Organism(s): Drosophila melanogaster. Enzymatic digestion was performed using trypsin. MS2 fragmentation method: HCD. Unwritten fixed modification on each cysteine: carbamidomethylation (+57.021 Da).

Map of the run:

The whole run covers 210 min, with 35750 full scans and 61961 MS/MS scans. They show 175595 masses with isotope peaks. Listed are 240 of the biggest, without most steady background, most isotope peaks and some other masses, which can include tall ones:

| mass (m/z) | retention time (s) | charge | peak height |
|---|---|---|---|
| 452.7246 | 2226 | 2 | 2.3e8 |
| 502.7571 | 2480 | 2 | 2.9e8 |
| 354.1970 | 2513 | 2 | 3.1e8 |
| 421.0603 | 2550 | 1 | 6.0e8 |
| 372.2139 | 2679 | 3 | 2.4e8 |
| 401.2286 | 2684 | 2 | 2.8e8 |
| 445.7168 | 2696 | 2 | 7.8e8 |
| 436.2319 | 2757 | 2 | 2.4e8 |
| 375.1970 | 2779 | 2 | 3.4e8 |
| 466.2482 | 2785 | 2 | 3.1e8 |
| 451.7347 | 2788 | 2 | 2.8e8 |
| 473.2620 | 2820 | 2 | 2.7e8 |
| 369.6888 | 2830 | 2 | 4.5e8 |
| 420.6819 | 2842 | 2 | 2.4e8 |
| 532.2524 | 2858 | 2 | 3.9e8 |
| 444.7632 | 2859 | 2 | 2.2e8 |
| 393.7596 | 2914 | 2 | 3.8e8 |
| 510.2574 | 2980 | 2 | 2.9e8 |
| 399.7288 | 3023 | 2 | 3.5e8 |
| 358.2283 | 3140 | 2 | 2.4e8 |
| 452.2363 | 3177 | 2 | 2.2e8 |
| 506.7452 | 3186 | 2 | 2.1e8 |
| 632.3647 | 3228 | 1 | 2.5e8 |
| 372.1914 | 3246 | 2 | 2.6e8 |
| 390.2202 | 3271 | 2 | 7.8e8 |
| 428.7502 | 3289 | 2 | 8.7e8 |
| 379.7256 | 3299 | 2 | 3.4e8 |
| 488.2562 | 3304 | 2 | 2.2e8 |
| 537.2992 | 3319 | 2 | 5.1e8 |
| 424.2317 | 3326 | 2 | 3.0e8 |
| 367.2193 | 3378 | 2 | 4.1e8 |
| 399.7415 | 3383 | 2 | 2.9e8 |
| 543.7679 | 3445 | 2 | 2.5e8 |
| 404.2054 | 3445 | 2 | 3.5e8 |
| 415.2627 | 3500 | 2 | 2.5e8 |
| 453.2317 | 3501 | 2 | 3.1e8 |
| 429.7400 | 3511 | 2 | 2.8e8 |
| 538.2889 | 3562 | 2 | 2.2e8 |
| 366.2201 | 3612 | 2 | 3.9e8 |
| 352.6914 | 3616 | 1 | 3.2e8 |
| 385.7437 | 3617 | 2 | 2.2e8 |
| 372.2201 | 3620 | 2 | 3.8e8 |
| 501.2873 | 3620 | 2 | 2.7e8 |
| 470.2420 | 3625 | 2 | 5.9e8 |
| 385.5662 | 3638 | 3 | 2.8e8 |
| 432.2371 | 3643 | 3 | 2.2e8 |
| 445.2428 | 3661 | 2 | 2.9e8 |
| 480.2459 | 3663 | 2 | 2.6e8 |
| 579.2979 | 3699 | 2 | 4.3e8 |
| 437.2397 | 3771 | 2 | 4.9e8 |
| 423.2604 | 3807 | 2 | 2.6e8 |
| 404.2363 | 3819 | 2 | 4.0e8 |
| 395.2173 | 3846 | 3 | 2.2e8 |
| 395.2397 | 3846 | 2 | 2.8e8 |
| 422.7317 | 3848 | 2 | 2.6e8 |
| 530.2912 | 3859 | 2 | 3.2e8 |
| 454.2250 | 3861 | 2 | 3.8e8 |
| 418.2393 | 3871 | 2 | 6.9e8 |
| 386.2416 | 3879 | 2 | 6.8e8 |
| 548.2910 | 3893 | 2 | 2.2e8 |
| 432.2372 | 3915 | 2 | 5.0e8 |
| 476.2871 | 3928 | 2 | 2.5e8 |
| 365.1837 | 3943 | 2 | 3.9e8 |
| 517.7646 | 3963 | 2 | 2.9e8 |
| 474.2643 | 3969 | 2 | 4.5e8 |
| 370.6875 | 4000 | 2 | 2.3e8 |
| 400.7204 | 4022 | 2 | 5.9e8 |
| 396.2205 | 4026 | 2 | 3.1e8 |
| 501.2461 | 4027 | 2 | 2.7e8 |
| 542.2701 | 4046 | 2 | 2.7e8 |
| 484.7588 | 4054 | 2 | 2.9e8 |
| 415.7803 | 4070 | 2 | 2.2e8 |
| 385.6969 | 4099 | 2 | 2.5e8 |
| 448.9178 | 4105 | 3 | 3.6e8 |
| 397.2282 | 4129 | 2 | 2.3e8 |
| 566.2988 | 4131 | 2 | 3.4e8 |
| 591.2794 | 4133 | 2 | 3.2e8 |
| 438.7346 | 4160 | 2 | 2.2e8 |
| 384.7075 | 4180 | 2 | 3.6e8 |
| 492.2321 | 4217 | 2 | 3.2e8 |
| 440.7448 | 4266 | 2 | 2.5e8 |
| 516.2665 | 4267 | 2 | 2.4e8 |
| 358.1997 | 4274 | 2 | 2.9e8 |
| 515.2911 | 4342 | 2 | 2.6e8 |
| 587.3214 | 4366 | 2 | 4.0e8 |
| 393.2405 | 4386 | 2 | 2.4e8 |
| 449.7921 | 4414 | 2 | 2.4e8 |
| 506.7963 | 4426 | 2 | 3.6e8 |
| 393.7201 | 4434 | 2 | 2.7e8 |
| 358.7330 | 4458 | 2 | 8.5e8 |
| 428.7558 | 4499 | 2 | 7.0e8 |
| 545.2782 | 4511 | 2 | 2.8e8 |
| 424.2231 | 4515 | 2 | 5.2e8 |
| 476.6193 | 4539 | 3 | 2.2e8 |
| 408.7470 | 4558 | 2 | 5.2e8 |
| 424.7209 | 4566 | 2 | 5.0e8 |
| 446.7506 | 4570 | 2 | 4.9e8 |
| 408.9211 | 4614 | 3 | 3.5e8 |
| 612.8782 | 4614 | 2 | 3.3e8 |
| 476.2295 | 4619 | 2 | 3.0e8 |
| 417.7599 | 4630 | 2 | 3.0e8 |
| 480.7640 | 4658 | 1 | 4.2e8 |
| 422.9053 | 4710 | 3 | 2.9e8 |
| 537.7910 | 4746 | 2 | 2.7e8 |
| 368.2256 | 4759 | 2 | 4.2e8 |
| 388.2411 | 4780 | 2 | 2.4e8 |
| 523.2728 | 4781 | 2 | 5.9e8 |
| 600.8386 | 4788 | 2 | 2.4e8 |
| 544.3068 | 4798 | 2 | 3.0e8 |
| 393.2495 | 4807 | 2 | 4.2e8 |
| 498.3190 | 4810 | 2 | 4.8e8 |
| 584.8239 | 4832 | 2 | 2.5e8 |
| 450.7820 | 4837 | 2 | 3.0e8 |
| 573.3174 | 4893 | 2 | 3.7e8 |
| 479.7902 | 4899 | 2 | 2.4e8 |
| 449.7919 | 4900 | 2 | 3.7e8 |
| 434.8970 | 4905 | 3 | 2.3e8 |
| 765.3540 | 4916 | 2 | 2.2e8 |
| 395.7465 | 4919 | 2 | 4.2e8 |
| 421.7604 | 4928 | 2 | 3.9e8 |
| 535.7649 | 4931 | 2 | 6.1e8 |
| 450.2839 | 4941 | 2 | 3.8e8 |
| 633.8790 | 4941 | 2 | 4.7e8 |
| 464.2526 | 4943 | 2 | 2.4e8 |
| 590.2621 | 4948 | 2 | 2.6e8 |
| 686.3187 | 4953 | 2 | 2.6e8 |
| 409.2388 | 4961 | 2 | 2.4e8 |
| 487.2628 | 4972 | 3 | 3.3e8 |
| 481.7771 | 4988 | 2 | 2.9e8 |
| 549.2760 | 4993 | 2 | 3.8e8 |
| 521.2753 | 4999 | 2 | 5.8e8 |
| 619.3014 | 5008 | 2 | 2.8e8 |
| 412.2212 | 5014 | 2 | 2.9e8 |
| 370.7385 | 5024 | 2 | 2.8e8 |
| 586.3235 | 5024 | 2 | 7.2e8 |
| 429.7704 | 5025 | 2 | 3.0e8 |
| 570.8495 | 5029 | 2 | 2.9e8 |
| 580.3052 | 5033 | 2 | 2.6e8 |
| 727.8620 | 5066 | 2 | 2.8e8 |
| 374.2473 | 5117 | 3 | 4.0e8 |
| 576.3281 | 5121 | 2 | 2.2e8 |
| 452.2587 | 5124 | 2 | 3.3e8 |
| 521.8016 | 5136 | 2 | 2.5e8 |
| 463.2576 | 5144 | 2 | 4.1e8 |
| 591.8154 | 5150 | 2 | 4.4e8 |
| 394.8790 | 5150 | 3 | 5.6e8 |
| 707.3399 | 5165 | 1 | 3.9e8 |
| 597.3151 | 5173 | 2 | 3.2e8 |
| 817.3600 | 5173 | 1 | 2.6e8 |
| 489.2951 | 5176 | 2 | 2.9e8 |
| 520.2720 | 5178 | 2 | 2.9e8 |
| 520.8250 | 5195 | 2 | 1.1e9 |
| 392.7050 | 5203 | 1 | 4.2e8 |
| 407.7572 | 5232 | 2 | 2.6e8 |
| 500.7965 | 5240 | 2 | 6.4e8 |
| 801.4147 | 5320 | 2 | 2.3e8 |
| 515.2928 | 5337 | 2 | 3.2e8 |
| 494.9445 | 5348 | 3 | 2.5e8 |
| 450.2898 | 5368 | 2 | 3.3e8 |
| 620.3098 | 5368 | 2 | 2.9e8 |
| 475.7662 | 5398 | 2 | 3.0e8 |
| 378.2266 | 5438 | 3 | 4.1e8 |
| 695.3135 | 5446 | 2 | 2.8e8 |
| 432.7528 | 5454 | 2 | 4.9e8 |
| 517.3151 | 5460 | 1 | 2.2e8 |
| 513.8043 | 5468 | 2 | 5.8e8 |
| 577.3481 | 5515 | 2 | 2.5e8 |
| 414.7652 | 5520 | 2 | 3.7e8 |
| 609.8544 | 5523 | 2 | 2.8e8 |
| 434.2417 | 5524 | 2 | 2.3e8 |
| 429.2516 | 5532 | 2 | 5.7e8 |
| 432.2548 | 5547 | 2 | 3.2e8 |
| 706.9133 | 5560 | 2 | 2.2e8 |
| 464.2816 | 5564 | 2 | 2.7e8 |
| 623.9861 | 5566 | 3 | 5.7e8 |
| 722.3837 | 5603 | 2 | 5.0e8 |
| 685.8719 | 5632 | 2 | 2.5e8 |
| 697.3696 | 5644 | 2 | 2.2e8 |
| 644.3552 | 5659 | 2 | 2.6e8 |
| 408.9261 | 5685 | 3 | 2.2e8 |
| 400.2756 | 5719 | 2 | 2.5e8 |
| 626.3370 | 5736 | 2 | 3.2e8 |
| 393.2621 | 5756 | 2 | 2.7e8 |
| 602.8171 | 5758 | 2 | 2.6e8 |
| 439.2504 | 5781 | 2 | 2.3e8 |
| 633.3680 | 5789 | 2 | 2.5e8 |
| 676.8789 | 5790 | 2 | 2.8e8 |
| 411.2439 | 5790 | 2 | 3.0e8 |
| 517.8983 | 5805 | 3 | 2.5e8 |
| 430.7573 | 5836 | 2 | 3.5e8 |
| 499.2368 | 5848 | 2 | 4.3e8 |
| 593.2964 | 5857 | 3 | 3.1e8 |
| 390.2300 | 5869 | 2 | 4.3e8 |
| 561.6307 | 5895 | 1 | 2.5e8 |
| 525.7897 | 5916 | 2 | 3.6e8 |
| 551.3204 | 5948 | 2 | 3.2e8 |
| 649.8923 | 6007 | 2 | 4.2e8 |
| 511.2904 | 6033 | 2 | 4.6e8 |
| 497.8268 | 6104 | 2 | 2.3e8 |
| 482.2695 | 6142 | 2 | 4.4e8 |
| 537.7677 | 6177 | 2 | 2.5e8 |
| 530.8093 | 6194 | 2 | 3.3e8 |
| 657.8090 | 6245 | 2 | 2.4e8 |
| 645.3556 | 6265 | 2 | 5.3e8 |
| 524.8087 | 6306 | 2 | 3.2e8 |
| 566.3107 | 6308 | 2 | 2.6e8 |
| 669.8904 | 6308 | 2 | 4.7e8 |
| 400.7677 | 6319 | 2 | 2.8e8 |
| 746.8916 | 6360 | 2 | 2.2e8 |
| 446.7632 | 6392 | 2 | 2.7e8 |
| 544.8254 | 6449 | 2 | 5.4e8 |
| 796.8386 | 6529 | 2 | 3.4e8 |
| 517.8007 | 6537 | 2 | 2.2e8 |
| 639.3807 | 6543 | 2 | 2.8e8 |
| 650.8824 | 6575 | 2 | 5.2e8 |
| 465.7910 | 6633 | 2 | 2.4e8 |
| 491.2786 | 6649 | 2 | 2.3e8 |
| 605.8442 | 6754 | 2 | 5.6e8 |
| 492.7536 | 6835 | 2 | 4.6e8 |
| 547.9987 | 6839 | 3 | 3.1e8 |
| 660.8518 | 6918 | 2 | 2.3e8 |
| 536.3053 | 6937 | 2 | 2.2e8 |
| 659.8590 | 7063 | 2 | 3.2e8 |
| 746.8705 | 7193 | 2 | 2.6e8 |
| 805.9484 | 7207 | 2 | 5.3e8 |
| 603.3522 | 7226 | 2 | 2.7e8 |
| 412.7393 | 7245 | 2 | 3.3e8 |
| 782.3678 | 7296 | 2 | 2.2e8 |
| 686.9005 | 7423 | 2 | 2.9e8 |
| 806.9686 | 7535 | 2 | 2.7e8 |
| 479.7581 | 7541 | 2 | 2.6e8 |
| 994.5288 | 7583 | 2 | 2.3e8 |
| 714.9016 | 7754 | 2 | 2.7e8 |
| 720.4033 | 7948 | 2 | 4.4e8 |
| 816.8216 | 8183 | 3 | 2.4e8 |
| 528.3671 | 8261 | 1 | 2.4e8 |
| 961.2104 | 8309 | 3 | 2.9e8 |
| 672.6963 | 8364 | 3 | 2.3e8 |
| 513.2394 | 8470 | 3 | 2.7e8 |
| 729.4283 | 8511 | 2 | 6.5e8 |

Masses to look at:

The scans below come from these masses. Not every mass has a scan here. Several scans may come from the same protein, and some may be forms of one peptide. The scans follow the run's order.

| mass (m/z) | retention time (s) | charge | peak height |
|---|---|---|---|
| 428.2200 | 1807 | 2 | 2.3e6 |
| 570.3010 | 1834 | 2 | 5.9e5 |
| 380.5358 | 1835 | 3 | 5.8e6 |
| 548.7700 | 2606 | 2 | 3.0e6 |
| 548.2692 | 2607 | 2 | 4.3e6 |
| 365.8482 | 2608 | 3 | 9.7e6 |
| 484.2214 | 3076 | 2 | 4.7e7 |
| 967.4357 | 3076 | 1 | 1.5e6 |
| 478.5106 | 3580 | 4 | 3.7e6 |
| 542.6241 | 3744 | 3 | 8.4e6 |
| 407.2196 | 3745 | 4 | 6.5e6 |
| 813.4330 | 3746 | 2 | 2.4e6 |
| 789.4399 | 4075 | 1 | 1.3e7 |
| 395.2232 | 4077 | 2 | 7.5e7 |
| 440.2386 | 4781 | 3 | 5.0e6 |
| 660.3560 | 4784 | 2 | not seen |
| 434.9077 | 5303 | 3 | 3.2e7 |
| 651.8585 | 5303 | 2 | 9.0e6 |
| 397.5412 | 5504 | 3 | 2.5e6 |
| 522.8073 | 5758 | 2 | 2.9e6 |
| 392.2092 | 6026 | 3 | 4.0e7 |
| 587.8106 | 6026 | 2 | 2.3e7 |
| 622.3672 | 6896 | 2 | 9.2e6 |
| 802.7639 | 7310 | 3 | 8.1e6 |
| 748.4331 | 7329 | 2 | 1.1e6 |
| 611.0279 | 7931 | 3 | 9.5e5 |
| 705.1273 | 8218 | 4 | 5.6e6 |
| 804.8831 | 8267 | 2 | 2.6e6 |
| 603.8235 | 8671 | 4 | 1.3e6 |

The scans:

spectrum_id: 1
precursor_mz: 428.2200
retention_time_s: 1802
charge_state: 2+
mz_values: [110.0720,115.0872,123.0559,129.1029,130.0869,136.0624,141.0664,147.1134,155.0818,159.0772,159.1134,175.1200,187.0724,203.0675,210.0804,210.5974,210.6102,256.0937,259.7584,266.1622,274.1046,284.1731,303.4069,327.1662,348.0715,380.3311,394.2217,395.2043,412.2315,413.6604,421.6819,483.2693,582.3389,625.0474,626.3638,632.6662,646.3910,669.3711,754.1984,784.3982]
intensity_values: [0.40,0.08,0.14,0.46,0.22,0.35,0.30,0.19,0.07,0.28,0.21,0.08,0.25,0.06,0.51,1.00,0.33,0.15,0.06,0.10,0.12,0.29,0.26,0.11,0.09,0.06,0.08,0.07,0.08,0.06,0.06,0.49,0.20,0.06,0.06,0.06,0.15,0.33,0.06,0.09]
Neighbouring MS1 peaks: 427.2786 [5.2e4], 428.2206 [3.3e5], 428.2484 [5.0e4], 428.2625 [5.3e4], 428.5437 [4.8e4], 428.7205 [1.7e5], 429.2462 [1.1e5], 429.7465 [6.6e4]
Peak assignments:
147.1134  y(1) +K
284.1731  y(2) +H
412.2315  y(3) +Q
483.2693  y(4) +A
582.3389  y(5) +V
669.3711  y(6) +S
784.3982  y(7) +D
187.0724  b(2) +AD
274.1046  b(3) +S
129.1029  y(1)-H2O
130.0869  y(1)-NH3
266.1622  y(2)-H2O
394.2217  y(3)-H2O
395.2043  y(3)-NH3
256.0937  b(3)-H2O
159.0772  a(2)
110.0720  immonium H
Candidate sequences: {"ADSVAQHK": "99%"}
Source protein: NADH dehydrogenase (Ubiquinone) 13 kDa B subunit (ND-13B, Q9VTB4)

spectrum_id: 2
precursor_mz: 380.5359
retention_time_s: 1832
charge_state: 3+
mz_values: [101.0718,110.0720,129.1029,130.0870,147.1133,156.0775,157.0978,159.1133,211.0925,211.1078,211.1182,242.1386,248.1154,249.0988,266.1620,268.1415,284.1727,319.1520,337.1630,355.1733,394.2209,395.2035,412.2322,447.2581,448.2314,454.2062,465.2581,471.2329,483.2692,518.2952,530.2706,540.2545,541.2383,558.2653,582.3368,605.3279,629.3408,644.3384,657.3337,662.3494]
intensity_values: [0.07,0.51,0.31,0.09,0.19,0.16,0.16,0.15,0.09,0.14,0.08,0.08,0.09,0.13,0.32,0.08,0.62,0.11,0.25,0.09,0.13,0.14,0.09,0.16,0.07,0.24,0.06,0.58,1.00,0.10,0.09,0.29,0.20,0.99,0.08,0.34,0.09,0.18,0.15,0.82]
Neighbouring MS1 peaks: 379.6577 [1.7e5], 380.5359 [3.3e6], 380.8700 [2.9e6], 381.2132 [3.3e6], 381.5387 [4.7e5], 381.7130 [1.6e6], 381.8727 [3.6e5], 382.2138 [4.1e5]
Relative to scan 1, the neutral mass is about 284.16 Da heavier. The peaks in common include scan 1's y(1), y(2), y(3), y(4) and y(5). Shifted by that mass: scan 1's b(2) to 471.2329 (b(4) here), b(3) to 558.2653 (b(5) here).
Peak assignments:
147.1133  y(1) +K
284.1727  y(2) +H
412.2322  y(3) +Q
483.2692  y(4) +A
242.1386  y(4)²⁺
582.3368  y(5) +V
471.2329  b(4)
558.2653  b(5) +S
657.3337  b(6) +V
129.1029  y(1)-H2O
130.0870  y(1)-NH3
266.1620  y(2)-H2O
394.2209  y(3)-H2O
395.2035  y(3)-NH3
465.2581  y(4)-H2O
268.1415  b(2)-NH3
454.2062  b(4)-NH3
540.2545  b(5)-H2O
541.2383  b(5)-NH3
101.0718  a(1)
530.2706  a(5)
629.3408  a(6)
337.1630  int. AQH
110.0720  immonium H
Candidate sequences: {"QRADSVAQHK": "99%"}
Source protein: NADH dehydrogenase (Ubiquinone) 13 kDa B subunit (ND-13B, Q9VTB4)
Likely also present: VGSAAQTK [z=2] - b(2) 157.0978, y(4) 447.2581, y(5) 518.2952, y(6) 605.3279, y(7) 662.3494

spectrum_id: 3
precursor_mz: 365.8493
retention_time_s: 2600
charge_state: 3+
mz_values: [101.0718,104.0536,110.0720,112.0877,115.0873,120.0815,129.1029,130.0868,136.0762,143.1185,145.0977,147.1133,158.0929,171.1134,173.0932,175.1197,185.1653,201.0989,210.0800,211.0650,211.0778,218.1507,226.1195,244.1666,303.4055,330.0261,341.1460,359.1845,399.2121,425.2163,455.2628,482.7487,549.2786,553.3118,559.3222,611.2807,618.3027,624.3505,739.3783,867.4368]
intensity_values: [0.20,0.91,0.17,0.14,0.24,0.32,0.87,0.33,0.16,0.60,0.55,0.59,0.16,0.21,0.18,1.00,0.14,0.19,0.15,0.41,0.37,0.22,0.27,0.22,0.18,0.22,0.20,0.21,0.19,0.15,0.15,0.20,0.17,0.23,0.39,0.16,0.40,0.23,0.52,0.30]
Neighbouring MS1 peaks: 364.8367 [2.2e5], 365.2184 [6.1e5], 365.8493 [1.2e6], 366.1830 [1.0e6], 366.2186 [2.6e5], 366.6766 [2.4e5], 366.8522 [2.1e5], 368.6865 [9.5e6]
Peak assignments:
147.1133  y(1) +K
553.3118  y(4) +SYR
624.3505  y(5) +A
739.3783  y(6) +D
867.4368  y(7) +Q
482.7487  y(8)²⁺ +P
129.1029  y(1)-H2O
130.0868  y(1)-NH3
425.2163  y(7)-H2O²⁺
341.1460  int. PQD
101.0718  immonium Q
104.0536  immonium M
112.0877  immonium R-NH3
136.0762  immonium Y
Candidate sequences: {"MPQDASYRK": "99%"}
Source protein: NADH dehydrogenase (Ubiquinone) 13 kDa B subunit (ND-13B, Q9VTB4)

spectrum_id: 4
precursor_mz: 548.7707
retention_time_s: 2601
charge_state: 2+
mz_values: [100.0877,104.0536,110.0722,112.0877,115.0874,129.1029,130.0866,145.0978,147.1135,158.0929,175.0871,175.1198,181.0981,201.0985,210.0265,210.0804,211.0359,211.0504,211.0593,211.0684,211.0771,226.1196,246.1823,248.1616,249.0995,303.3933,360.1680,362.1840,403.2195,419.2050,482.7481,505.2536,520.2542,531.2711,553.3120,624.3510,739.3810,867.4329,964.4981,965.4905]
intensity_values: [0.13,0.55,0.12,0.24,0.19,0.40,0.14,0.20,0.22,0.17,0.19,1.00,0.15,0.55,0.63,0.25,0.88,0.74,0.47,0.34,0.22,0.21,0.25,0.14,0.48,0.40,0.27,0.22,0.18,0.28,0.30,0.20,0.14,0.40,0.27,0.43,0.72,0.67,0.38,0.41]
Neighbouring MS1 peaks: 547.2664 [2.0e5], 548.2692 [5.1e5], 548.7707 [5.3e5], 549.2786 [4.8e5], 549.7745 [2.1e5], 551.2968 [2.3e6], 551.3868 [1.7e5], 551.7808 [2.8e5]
Peak assignments:
147.1135  y(1) +K
553.3120  y(4) +SYR
624.3510  y(5) +A
739.3810  y(6) +D
867.4329  y(7) +Q
964.4981  y(8) +P
482.7481  y(8)²⁺
129.1029  y(1)-H2O
130.0866  y(1)-NH3
104.0536  immonium M
112.0877  immonium R-NH3
Candidate sequences: {"MPQDASYRK via the M+1 peak": "99%"}
Source protein: NADH dehydrogenase (Ubiquinone) 13 kDa B subunit (ND-13B, Q9VTB4)

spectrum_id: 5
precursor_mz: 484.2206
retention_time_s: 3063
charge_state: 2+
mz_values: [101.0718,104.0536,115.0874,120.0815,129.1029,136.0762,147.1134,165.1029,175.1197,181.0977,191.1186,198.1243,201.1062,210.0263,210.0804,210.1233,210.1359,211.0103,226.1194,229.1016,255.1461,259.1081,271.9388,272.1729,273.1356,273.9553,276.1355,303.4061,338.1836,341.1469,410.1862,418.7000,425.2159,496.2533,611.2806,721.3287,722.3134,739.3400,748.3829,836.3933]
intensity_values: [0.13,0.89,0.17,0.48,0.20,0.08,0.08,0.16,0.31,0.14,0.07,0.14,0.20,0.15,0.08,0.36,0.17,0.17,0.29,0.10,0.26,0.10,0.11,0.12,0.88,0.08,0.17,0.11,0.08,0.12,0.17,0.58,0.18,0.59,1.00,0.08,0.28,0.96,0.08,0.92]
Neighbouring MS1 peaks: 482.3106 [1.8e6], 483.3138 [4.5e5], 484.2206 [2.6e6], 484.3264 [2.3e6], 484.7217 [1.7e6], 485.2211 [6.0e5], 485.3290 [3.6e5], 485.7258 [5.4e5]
Compared with scan 3, the neutral mass is about 128.10 Da lighter. Moved by the same mass, divided by the ion's charge: that scan's y(4) to 425.2159 (y(3) here), y(5) to 496.2533 (y(4) here), y(6) to 611.2806 (y(5) here), y(7) to 739.3400 (y(6) here), y(8)²⁺ to 418.7000 (y(7)²⁺ here).
Peak assignments:
175.1197  y(1) +R
338.1836  y(2) +Y
425.2159  y(3) +S
496.2533  y(4) +A
611.2806  y(5) +D
739.3400  y(6) +Q
836.3933  y(7) +P
418.7000  y(7)²⁺
229.1016  b(2) +MP
721.3287  y(6)-H2O
722.3134  y(6)-NH3
410.1862  y(7)-NH3²⁺
201.1062  a(2)
198.1243  int. PQ-CO
226.1194  int. PQ
341.1469  int. PQD
101.0718  immonium Q
104.0536  immonium M
136.0762  immonium Y
Candidate sequences: {"MPQDASYR": "99%"}
Source protein: NADH dehydrogenase (Ubiquinone) 13 kDa B subunit (ND-13B, Q9VTB4)

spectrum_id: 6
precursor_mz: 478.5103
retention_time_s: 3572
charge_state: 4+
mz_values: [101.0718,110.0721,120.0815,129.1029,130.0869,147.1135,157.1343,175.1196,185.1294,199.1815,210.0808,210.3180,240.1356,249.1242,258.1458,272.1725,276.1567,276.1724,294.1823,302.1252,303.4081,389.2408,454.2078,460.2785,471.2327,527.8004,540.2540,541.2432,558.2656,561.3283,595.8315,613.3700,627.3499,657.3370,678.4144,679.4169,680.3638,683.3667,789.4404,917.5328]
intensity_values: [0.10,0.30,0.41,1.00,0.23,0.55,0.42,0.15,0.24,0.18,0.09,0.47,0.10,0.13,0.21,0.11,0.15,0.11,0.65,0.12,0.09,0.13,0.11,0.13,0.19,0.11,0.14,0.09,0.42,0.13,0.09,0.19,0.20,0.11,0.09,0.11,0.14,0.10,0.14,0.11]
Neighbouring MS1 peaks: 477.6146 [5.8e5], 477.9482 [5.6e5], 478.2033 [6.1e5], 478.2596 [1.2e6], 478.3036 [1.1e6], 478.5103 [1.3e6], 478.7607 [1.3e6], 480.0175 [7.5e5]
Peak assignments:
147.1135  y(1) +K
276.1567  y(2) +E
389.2408  y(3) +L
460.2785  y(4) +A
561.3283  y(5) +T
789.4404  y(7) +DI
917.5328  y(8) +K
527.8004  y(9)²⁺ +H
627.3499  y(11)²⁺ +AQ
471.2327  b(4)
558.2656  b(5) +S
657.3370  b(6) +V
129.1029  y(1)-H2O
130.0869  y(1)-NH3
258.1458  y(2)-H2O
454.2078  b(4)-NH3
540.2540  b(5)-H2O
541.2432  b(5)-NH3
101.0718  a(1)
157.1343  int. AL-CO
185.1294  int. AL
110.0721  immonium H
Candidate sequences: {"QRADSVAQHKDITALEK via the M+1 peak": "99%"}
Source protein: NADH dehydrogenase (Ubiquinone) 13 kDa B subunit (ND-13B, Q9VTB4)

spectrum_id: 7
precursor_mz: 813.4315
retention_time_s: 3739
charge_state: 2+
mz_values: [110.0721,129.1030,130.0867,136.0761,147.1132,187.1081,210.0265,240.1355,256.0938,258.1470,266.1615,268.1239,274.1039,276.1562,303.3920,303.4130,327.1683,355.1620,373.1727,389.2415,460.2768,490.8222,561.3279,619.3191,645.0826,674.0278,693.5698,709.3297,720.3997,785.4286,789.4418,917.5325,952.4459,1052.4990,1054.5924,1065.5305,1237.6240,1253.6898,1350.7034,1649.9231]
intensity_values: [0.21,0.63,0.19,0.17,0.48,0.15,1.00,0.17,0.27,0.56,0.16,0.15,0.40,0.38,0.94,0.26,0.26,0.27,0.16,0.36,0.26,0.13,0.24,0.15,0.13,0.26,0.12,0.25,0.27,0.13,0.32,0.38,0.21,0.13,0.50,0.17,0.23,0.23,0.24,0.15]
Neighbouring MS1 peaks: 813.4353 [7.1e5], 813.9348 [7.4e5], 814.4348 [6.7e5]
Relative to scan 1, the neutral mass is about 770.42 Da heavier. The peaks in common include scan 1's b(3) and y(1). Moved by the same mass: that scan's y(2) to 1054.5924 (y(9) here), y(4) to 1253.6898 (y(11) here).
Peak assignments:
147.1132  y(1) +K
276.1562  y(2) +E
389.2415  y(3) +L
460.2768  y(4) +A
561.3279  y(5) +T
789.4418  y(7) +DI
917.5325  y(8) +K
1054.5924  y(9) +H
1253.6898  y(11) +AQ
720.3997  y(13)²⁺ +SV
274.1039  b(3) +ADS
373.1727  b(4) +V
709.3297  b(7) +AQH
952.4459  b(9) +KD
1065.5305  b(10) +I
1237.6240  b(12) +TA
619.3191  b(12)²⁺
1350.7034  b(13) +L
129.1030  y(1)-H2O
130.0867  y(1)-NH3
258.1470  y(2)-H2O
256.0938  b(3)-H2O
187.1081  int. SV
266.1615  int. HK
110.0721  immonium H
Candidate sequences: {"ADSVAQHKDITALEK": "99%"}
Source protein: NADH dehydrogenase (Ubiquinone) 13 kDa B subunit (ND-13B, Q9VTB4)

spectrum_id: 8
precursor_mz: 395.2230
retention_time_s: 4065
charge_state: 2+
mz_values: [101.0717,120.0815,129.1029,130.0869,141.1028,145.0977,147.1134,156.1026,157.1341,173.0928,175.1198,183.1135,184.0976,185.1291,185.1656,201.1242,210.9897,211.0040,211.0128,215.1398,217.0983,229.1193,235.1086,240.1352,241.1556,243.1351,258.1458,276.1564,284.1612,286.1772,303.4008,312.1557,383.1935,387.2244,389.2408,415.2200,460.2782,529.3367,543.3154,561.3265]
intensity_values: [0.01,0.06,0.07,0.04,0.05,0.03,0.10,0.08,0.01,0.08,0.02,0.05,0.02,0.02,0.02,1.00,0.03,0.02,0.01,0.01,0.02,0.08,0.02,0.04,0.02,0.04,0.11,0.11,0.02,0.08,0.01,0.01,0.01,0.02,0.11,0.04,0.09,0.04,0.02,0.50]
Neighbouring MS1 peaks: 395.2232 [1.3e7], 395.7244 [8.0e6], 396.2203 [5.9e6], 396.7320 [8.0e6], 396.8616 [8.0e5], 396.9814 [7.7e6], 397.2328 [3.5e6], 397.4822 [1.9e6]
Compared with scan 7, the neutral mass is about 836.42 Da lighter. Shared peaks include that scan's y(1), y(2), y(3), y(4) and y(5). Shifted by that mass: scan 7's b(10) to 229.1193 (b(2) here).
Peak assignments:
147.1134  y(1) +K
276.1564  y(2) +E
389.2408  y(3) +L
460.2782  y(4) +A
561.3265  y(5) +T
229.1193  b(2) +DI
129.1029  y(1)-H2O
130.0869  y(1)-NH3
258.1458  y(2)-H2O
543.3154  y(5)-H2O
312.1557  b(3)-H2O
383.1935  b(4)-H2O
201.1242  a(2)
145.0977  int. TA-CO
157.1341  int. AL-CO
173.0928  int. TA
185.1291  int. AL
215.1398  int. IT
243.1351  int. LE
286.1772  int. ITA
415.2200  int. TALE
Candidate sequences: {"DITALEK": "99%"}
Source protein: NADH dehydrogenase (Ubiquinone) 13 kDa B subunit (ND-13B, Q9VTB4)

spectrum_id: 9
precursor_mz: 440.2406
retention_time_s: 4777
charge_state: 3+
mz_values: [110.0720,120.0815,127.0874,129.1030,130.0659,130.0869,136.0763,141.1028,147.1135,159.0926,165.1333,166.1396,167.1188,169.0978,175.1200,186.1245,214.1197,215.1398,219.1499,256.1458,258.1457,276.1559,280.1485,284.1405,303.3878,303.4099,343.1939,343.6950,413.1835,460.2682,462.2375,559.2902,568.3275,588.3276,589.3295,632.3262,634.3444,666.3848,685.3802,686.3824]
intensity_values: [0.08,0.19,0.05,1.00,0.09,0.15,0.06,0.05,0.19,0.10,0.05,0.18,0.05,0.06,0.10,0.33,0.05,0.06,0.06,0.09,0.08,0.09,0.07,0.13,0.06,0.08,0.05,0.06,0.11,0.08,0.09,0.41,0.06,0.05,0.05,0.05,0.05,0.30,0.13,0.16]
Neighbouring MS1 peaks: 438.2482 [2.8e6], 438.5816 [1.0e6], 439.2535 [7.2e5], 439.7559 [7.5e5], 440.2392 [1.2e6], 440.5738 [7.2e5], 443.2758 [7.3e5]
Peak assignments:
147.1135  y(1) +K
276.1559  y(2) +E
462.2375  y(3) +W
559.2902  y(4) +P
280.1485  y(4)²⁺
632.3262  b(5)
129.1030  y(1)-H2O
130.0869  y(1)-NH3
258.1457  y(2)-H2O
568.3275  b(5)-CH4SO
413.1835  int. PWE
159.0926  immonium W
Candidate sequences: {"KM[+15.9949]LGWKPWEK": "98%"}
Source protein: NADH dehydrogenase (Ubiquinone) 13 kDa B subunit (ND-13B, Q9VTB4)

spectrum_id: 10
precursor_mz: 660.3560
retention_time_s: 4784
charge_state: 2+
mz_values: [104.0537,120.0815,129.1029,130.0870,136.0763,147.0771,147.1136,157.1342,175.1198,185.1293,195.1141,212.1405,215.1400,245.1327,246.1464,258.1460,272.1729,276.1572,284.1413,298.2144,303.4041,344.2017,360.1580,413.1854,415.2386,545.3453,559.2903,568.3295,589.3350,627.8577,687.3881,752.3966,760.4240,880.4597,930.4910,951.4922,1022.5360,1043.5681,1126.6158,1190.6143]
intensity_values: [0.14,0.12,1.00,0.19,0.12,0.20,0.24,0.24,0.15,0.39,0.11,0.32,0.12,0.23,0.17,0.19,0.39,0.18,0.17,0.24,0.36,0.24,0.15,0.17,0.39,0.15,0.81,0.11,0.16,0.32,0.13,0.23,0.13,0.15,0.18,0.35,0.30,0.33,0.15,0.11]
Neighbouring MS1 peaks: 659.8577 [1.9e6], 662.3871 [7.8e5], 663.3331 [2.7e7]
Peak assignments:
147.1136  y(1) +K
276.1572  y(2) +E
559.2903  y(4) +PW
687.3881  y(5) +K
344.2017  y(5)²⁺
930.4910  y(7) +GW
1190.6143  y(9) +M[+15.9949]L
760.4240  b(6)
1043.5681  b(8) +PW
129.1029  y(1)-H2O
130.0870  y(1)-NH3
258.1460  y(2)-H2O
1126.6158  y(9)-CH4SO
212.1405  b(2)-CH4SO
568.3295  b(5)-CH4SO
627.8577  parent-CH4SO²⁺
413.1854  int. PWE
104.0537  immonium M
Candidate sequences: {"KM[+15.9949]LGWKPWEK via the M+1 peak": "99%"}
Source protein: NADH dehydrogenase (Ubiquinone) 13 kDa B subunit (ND-13B, Q9VTB4)

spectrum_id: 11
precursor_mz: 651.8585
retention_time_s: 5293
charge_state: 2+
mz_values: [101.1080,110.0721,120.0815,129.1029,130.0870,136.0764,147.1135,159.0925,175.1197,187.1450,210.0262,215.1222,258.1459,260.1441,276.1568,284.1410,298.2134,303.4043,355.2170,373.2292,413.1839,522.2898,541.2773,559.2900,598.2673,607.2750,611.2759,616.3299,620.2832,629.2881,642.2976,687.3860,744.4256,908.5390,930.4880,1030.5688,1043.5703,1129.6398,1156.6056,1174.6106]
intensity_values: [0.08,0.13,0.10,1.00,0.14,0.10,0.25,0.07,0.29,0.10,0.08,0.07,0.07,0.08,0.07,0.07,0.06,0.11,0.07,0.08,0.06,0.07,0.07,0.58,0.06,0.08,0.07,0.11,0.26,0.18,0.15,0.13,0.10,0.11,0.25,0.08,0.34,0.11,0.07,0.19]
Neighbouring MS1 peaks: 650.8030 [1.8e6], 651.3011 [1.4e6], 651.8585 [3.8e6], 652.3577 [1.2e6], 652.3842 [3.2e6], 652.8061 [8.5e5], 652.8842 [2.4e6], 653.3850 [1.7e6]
Against scan 9, the neutral mass is about 16.00 Da lighter. The peaks in common include scan 9's y(1), y(2) and y(4). Moved by the same mass: that scan's b(5) to 616.3299.
Peak assignments:
147.1135  y(1) +K
276.1568  y(2) +E
559.2900  y(4) +PW
687.3860  y(5) +K
930.4880  y(7) +GW
1043.5703  y(8) +L
522.2898  y(8)²⁺
1174.6106  y(9) +M
260.1441  b(2) +KM
373.2292  b(3) +L
616.3299  b(5) +GW
744.4256  b(6) +K
1156.6056  b(9) +PWE
129.1029  y(1)-H2O
130.0870  y(1)-NH3
258.1459  y(2)-H2O
541.2773  y(4)-H2O
355.2170  b(3)-H2O
101.1080  a(1)
284.1410  int. PW
413.1839  int. PWE
159.0925  immonium W
Candidate sequences: {"KMLGWKPWEK": "99%"}
Source protein: NADH dehydrogenase (Ubiquinone) 13 kDa B subunit (ND-13B, Q9VTB4)

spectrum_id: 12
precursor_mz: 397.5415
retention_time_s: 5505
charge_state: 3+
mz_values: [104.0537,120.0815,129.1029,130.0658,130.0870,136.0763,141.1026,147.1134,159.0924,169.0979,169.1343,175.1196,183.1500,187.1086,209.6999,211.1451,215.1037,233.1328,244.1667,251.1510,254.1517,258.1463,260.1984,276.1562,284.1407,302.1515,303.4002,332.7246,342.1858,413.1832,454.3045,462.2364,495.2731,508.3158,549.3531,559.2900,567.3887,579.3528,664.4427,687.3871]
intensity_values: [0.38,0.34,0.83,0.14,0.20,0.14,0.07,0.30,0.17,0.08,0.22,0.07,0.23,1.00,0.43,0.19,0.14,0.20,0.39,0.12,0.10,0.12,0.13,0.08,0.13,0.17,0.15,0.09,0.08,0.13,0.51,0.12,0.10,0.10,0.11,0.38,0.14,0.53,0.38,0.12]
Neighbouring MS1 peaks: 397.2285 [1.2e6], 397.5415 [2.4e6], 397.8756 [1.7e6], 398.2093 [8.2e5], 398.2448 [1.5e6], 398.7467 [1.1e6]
Compared with scan 9, this peptide measures about 128.10 Da lighter. Shared peaks include that scan's y(1), y(2), y(3) and y(4).
Peak assignments:
147.1134  y(1) +K
276.1562  y(2) +E
462.2364  y(3) +W
559.2900  y(4) +P
687.3871  y(5) +K
129.1029  y(1)-H2O
130.0870  y(1)-NH3
258.1463  y(2)-H2O
254.1517  b(3)-CH4SO
233.1328  a(2)
413.1832  int. PWE
104.0537  immonium M
159.0924  immonium W
Candidate sequences: {"M[+15.9949]LGWKPWEK": "98%"}
Source protein: NADH dehydrogenase (Ubiquinone) 13 kDa B subunit (ND-13B, Q9VTB4)
Likely also present: MPIPLPK [z=2] - y(2) 244.1667, b(3) 342.1858, y(4) 454.3045, y(5) 567.3887, y(6) 664.4427

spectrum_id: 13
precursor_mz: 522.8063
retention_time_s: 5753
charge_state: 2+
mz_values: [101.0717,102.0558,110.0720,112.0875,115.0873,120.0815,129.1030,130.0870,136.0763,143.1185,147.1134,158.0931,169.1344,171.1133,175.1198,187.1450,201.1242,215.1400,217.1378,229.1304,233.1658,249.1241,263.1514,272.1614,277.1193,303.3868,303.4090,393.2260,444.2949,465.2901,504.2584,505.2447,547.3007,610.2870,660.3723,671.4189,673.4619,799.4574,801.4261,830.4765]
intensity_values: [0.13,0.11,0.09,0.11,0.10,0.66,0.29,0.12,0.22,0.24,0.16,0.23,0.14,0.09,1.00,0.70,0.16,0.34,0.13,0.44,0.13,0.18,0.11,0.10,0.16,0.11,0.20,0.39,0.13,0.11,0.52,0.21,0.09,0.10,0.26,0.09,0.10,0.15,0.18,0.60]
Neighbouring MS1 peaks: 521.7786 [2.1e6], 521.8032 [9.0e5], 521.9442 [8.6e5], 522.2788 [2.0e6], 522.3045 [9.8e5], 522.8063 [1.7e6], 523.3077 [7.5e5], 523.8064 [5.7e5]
Peak assignments:
175.1198  y(1) +R
444.2949  y(4) +GLV
660.3723  y(6) +TD
830.4765  y(8) +GI
215.1400  b(2) +TL
272.1614  b(3) +G
158.0931  y(1)-NH3
187.1450  a(2)
112.0875  immonium R-NH3
Candidate sequences: {"TLGITDGLVR": "99%"}
Source protein: cystathionine gamma-lyase (Cth, O97121)

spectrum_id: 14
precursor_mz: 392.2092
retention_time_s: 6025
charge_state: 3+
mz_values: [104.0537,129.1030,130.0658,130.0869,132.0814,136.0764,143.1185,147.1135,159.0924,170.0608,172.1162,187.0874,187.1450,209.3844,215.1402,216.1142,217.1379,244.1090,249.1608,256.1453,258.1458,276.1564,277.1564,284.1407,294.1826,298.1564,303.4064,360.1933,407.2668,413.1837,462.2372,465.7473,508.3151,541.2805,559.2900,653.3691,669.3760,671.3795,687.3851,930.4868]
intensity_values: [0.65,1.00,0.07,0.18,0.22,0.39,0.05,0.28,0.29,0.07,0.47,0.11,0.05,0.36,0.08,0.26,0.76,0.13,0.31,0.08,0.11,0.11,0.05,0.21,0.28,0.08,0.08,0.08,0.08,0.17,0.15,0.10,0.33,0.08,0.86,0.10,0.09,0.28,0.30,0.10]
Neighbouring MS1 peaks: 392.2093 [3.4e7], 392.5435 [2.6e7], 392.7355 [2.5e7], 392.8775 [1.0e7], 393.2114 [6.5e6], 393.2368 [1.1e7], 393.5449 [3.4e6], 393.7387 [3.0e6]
Relative to scan 12, the neutral mass is about 16.00 Da lighter. Shared peaks include that scan's y(1), y(2), y(3), y(4) and y(5).
Peak assignments:
147.1135  y(1) +K
276.1564  y(2) +E
462.2372  y(3) +W
559.2900  y(4) +P
687.3851  y(5) +K
930.4868  y(7) +GW
465.7473  y(7)²⁺
129.1030  y(1)-H2O
130.0869  y(1)-NH3
258.1458  y(2)-H2O
541.2805  y(4)-H2O
669.3760  y(5)-H2O
284.1407  b(3)-H2O
217.1379  a(2)
216.1142  int. GW-CO
244.1090  int. GW
413.1837  int. PWE
104.0537  immonium M
159.0924  immonium W
Candidate sequences: {"MLGWKPWEK": "99%"}
Source protein: NADH dehydrogenase (Ubiquinone) 13 kDa B subunit (ND-13B, Q9VTB4)

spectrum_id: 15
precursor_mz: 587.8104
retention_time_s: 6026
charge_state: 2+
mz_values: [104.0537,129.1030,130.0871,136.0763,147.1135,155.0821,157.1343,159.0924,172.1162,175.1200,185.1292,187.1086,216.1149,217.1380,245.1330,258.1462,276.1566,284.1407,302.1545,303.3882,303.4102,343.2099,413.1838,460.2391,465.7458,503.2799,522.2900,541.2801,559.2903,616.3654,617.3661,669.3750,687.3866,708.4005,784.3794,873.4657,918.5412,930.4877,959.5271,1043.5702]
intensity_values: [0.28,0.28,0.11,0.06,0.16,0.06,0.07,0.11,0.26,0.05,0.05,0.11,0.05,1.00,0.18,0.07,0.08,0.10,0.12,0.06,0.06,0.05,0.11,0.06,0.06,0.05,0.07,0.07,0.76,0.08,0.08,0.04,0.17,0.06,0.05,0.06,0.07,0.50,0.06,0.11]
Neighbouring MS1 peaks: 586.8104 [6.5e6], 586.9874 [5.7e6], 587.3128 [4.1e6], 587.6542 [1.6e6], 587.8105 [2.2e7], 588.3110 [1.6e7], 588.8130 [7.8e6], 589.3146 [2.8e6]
The same neutral mass as scan 14, in a different charge state and at about the same time. The peaks in common include scan 14's y(1), y(2), y(4), y(5), y(7) and y(7)²⁺.
Peak assignments:
147.1135  y(1) +K
276.1566  y(2) +E
559.2903  y(4) +PW
687.3866  y(5) +K
873.4657  y(6) +W
930.4877  y(7) +G
465.7458  y(7)²⁺
1043.5702  y(8) +L
522.2900  y(8)²⁺
245.1330  b(2) +ML
302.1545  b(3) +G
129.1030  y(1)-H2O
130.0871  y(1)-NH3
258.1462  y(2)-H2O
541.2801  y(4)-H2O
669.3750  y(5)-H2O
284.1407  b(3)-H2O
217.1380  a(2)
413.1838  int. PWE
104.0537  immonium M
159.0924  immonium W
Candidate sequences: {"MLGWKPWEK": "99%"}
Source protein: NADH dehydrogenase (Ubiquinone) 13 kDa B subunit (ND-13B, Q9VTB4)

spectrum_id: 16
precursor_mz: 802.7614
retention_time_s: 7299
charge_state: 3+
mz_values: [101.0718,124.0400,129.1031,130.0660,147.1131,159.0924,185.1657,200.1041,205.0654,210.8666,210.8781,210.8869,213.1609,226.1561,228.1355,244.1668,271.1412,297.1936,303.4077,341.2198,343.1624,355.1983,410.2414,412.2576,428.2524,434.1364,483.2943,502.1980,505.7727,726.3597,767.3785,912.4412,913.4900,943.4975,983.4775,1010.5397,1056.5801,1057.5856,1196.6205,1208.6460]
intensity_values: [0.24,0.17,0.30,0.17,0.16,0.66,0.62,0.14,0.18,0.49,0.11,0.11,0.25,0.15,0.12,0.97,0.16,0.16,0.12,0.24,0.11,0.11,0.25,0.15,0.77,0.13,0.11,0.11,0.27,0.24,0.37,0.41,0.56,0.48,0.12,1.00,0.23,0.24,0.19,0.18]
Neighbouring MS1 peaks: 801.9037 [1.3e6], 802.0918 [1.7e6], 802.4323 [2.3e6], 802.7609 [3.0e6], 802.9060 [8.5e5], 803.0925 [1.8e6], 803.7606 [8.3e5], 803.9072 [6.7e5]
Peak assignments:
147.1131  y(1) +K
244.1668  y(2) +P
913.4900  y(8)
1010.5397  y(9) +P
505.7727  y(9)²⁺
1196.6205  y(10) +W
213.1609  b(2) +LV
341.2198  b(3) +Q
412.2576  b(4) +A
483.2943  b(5) +A
1208.6460  b(11)
129.1031  y(1)-H2O
226.1561  y(2)-H2O
355.1983  y(3)-H2O
185.1657  a(2)
200.1041  int. QA
228.1355  int. VQ
271.1412  int. QAA
297.1936  int. PAK
410.2414  int. PAQI
726.3597  int. PAKQWD
101.0718  immonium Q
159.0924  immonium W
Candidate sequences: {"LVQAAPAKQWDWPPAQIMEPK via the M+2 peak": "90%"}
Source protein: NADH dehydrogenase (Ubiquinone) 13 kDa B subunit (ND-13B, Q9VTB4)

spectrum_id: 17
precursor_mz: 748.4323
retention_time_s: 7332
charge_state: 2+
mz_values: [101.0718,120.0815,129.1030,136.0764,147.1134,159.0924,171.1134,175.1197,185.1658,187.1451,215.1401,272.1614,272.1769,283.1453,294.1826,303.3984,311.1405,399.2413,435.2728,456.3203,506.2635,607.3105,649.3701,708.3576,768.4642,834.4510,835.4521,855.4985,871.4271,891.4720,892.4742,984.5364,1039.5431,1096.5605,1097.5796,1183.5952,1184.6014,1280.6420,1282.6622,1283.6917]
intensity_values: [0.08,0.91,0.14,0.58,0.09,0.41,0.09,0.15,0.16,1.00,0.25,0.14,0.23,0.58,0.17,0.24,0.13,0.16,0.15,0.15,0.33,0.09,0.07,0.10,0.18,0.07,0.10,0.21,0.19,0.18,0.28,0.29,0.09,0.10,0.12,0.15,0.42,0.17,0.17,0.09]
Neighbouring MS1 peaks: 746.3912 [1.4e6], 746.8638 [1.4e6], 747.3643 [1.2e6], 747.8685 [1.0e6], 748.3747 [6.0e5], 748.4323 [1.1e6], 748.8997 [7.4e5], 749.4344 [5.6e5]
Peak assignments:
147.1134  y(1) +K
456.3203  y(4) +PLV
768.4642  y(7) +PTN
855.4985  y(8) +S
984.5364  y(9) +E
1283.6917  y(11) +WI
399.2413  b(3) +LVW
129.1030  y(1)-H2O
185.1658  a(2)
159.0924  immonium W
Candidate sequences: {"LVWIESPTNPLVK": "99%"}
Source protein: cystathionine gamma-lyase (Cth, O97121)
Likely also present: FYSGFGGQVDFIR [z=2] - y(1) 175.1197, b(2) 311.1405, y(3) 435.2728, y(5) 649.3701, y(7) 834.4510, y(8) 891.4720

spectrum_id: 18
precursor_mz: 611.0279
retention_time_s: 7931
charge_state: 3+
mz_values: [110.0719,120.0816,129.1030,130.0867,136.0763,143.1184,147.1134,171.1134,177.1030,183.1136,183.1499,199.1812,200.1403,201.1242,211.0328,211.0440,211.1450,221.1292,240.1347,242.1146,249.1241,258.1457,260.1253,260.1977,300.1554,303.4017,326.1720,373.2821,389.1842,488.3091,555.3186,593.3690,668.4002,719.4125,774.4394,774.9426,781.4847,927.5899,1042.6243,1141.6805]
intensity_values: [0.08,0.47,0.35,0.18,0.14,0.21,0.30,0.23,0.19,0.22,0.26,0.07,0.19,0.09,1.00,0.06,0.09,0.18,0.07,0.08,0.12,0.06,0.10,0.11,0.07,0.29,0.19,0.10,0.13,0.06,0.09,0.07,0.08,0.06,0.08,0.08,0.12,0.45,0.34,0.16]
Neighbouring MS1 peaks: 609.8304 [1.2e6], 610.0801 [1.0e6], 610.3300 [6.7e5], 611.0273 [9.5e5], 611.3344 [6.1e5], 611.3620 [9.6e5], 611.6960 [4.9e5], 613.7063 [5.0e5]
Peak assignments:
147.1134  y(1) +K
260.1977  y(2) +I
373.2821  y(3) +L
488.3091  y(4) +D
927.5899  y(8)
1042.6243  y(9) +D
1141.6805  y(10) +V
774.4394  y(14)²⁺
171.1134  b(2) +LG
129.1030  y(1)-H2O
130.0867  y(1)-NH3
143.1184  a(2)
240.1347  int. GIS-H2O
242.1146  int. SAT-H2O
258.1457  int. GIS
260.1253  int. SAT
555.3186  int. PTKLD
668.4002  int. PTKLDL
120.0816  immonium F
774.9426  y(14)²⁺+i
Candidate sequences: {"LGISATFVDPTKLDLIK": "99%"}
Source protein: cystathionine gamma-lyase (Cth, O97121)

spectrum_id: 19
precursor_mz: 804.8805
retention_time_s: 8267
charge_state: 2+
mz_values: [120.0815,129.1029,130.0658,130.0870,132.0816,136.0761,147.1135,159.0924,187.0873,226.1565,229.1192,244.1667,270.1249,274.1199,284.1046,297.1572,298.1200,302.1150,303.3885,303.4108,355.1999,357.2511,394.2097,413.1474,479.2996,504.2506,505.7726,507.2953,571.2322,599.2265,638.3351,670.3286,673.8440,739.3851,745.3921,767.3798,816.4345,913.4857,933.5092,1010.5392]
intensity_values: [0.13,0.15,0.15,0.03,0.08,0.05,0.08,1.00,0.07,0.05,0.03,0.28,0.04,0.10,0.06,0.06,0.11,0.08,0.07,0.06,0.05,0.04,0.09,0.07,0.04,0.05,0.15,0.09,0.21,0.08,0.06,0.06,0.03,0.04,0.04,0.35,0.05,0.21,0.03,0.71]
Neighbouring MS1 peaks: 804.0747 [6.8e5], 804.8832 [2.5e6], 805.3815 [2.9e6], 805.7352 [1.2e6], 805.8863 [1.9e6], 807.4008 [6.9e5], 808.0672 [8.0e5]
Peak assignments:
147.1135  y(1) +K
244.1667  y(2) +P
504.2506  y(4) +ME
745.3921  y(6) +QI
816.4345  y(7) +A
913.4857  y(8) +P
1010.5392  y(9) +P
505.7726  y(9)²⁺
298.1200  b(2) +[-17.0265]-QW
413.1474  b(3) +D
599.2265  b(4) +W
129.1029  y(1)-H2O
130.0870  y(1)-NH3
226.1565  y(2)-H2O
355.1999  y(3)-H2O
270.1249  a(2)
571.2322  a(4)
274.1199  int. WD-CO
297.1572  int. PAQ
302.1150  int. WD
394.2097  int. PPAQ
507.2953  int. PPAQI
638.3351  int. PPAQIM
670.3286  int. PAQIME
159.0924  immonium W
Candidate sequences: {"[-17.0265]-QWDWPPAQIMEPK": "99%"}
Source protein: NADH dehydrogenase (Ubiquinone) 13 kDa B subunit (ND-13B, Q9VTB4)

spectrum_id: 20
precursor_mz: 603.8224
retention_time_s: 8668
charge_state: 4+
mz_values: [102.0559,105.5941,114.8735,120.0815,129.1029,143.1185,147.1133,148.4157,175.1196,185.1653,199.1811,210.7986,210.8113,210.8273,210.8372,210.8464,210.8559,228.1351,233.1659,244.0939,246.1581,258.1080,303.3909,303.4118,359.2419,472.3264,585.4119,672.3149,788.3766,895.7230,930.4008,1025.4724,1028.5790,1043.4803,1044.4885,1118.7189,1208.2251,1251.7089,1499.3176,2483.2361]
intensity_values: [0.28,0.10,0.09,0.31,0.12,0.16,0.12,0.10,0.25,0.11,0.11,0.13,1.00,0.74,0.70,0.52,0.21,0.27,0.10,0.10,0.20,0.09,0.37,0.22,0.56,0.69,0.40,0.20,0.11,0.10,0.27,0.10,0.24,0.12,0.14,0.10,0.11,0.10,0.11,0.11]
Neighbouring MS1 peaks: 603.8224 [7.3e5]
Peak assignments:
175.1196  y(1) +R
246.1581  y(2) +A
359.2419  y(3) +L
472.3264  y(4) +I
585.4119  y(5) +L
1028.5790  y(9)
228.1351  b(3) +AVG
672.3149  b(7)
930.4008  b(9) +EE
1043.4803  b(10) +L
1025.4724  b(10)-H2O
143.1185  a(2)
102.0559  immonium E
1044.4885  b(10)+i
Candidate sequences: {"AVGCGQVEELIVQAENELILAR via the M+1 peak": "85%"}
Source protein: NADH dehydrogenase (Ubiquinone) 13 kDa B subunit (ND-13B, Q9VTB4)

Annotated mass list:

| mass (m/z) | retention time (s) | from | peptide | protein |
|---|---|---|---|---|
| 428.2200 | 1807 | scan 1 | ADSVAQHK | ND-13B |
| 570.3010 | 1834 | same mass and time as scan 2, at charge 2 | QRADSVAQHK | ND-13B |
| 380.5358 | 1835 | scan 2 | QRADSVAQHK | ND-13B |
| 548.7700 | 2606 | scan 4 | MPQDASYRK via the M+1 peak | ND-13B |
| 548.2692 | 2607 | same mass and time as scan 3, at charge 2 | MPQDASYRK | ND-13B |
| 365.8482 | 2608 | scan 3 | MPQDASYRK | ND-13B |
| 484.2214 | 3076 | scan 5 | MPQDASYR | ND-13B |
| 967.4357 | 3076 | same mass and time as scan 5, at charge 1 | MPQDASYR | ND-13B |
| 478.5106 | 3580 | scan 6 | QRADSVAQHKDITALEK via the M+1 peak | ND-13B |
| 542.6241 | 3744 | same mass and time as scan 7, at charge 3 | ADSVAQHKDITALEK | ND-13B |
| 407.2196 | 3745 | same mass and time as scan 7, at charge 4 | ADSVAQHKDITALEK | ND-13B |
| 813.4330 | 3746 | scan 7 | ADSVAQHKDITALEK | ND-13B |
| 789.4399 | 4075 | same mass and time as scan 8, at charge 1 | DITALEK | ND-13B |
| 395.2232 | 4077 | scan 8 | DITALEK | ND-13B |
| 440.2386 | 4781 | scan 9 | KM[+15.9949]LGWKPWEK | ND-13B |
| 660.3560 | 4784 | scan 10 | KM[+15.9949]LGWKPWEK via the M+1 peak | ND-13B |
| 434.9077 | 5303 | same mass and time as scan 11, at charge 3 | KMLGWKPWEK | ND-13B |
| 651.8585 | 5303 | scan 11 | KMLGWKPWEK | ND-13B |
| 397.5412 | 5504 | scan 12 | M[+15.9949]LGWKPWEK | ND-13B |
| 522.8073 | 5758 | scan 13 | TLGITDGLVR | Cth |
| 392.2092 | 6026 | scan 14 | MLGWKPWEK | ND-13B |
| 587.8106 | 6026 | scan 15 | MLGWKPWEK | ND-13B |
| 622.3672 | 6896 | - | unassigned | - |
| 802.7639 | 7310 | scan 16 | LVQAAPAKQWDWPPAQIMEPK via the M+2 peak | ND-13B |
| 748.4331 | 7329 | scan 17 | LVWIESPTNPLVK | Cth |
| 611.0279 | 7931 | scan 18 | LGISATFVDPTKLDLIK | Cth |
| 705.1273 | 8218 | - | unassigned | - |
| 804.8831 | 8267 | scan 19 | [-17.0265]-QWDWPPAQIMEPK | ND-13B |
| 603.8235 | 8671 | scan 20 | AVGCGQVEELIVQAENELILAR via the M+1 peak | ND-13B |

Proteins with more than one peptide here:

- Scans 1, 2, 3, 4, 5, 6, 7, 8, 9, 10, 11, 12, 14, 15, 16, 19 and 20: 12 peptides of NADH dehydrogenase (Ubiquinone) 13 kDa B subunit (ND-13B, Q9VTB4). These scans cover residues 38-46 and 54-123 of its 124 residues.
- Scans 13, 17 and 18: 3 peptides of cystathionine gamma-lyase (Cth, O97121). These scans cover residues 120-136, 145-157 and 359-368 of its 393 residues.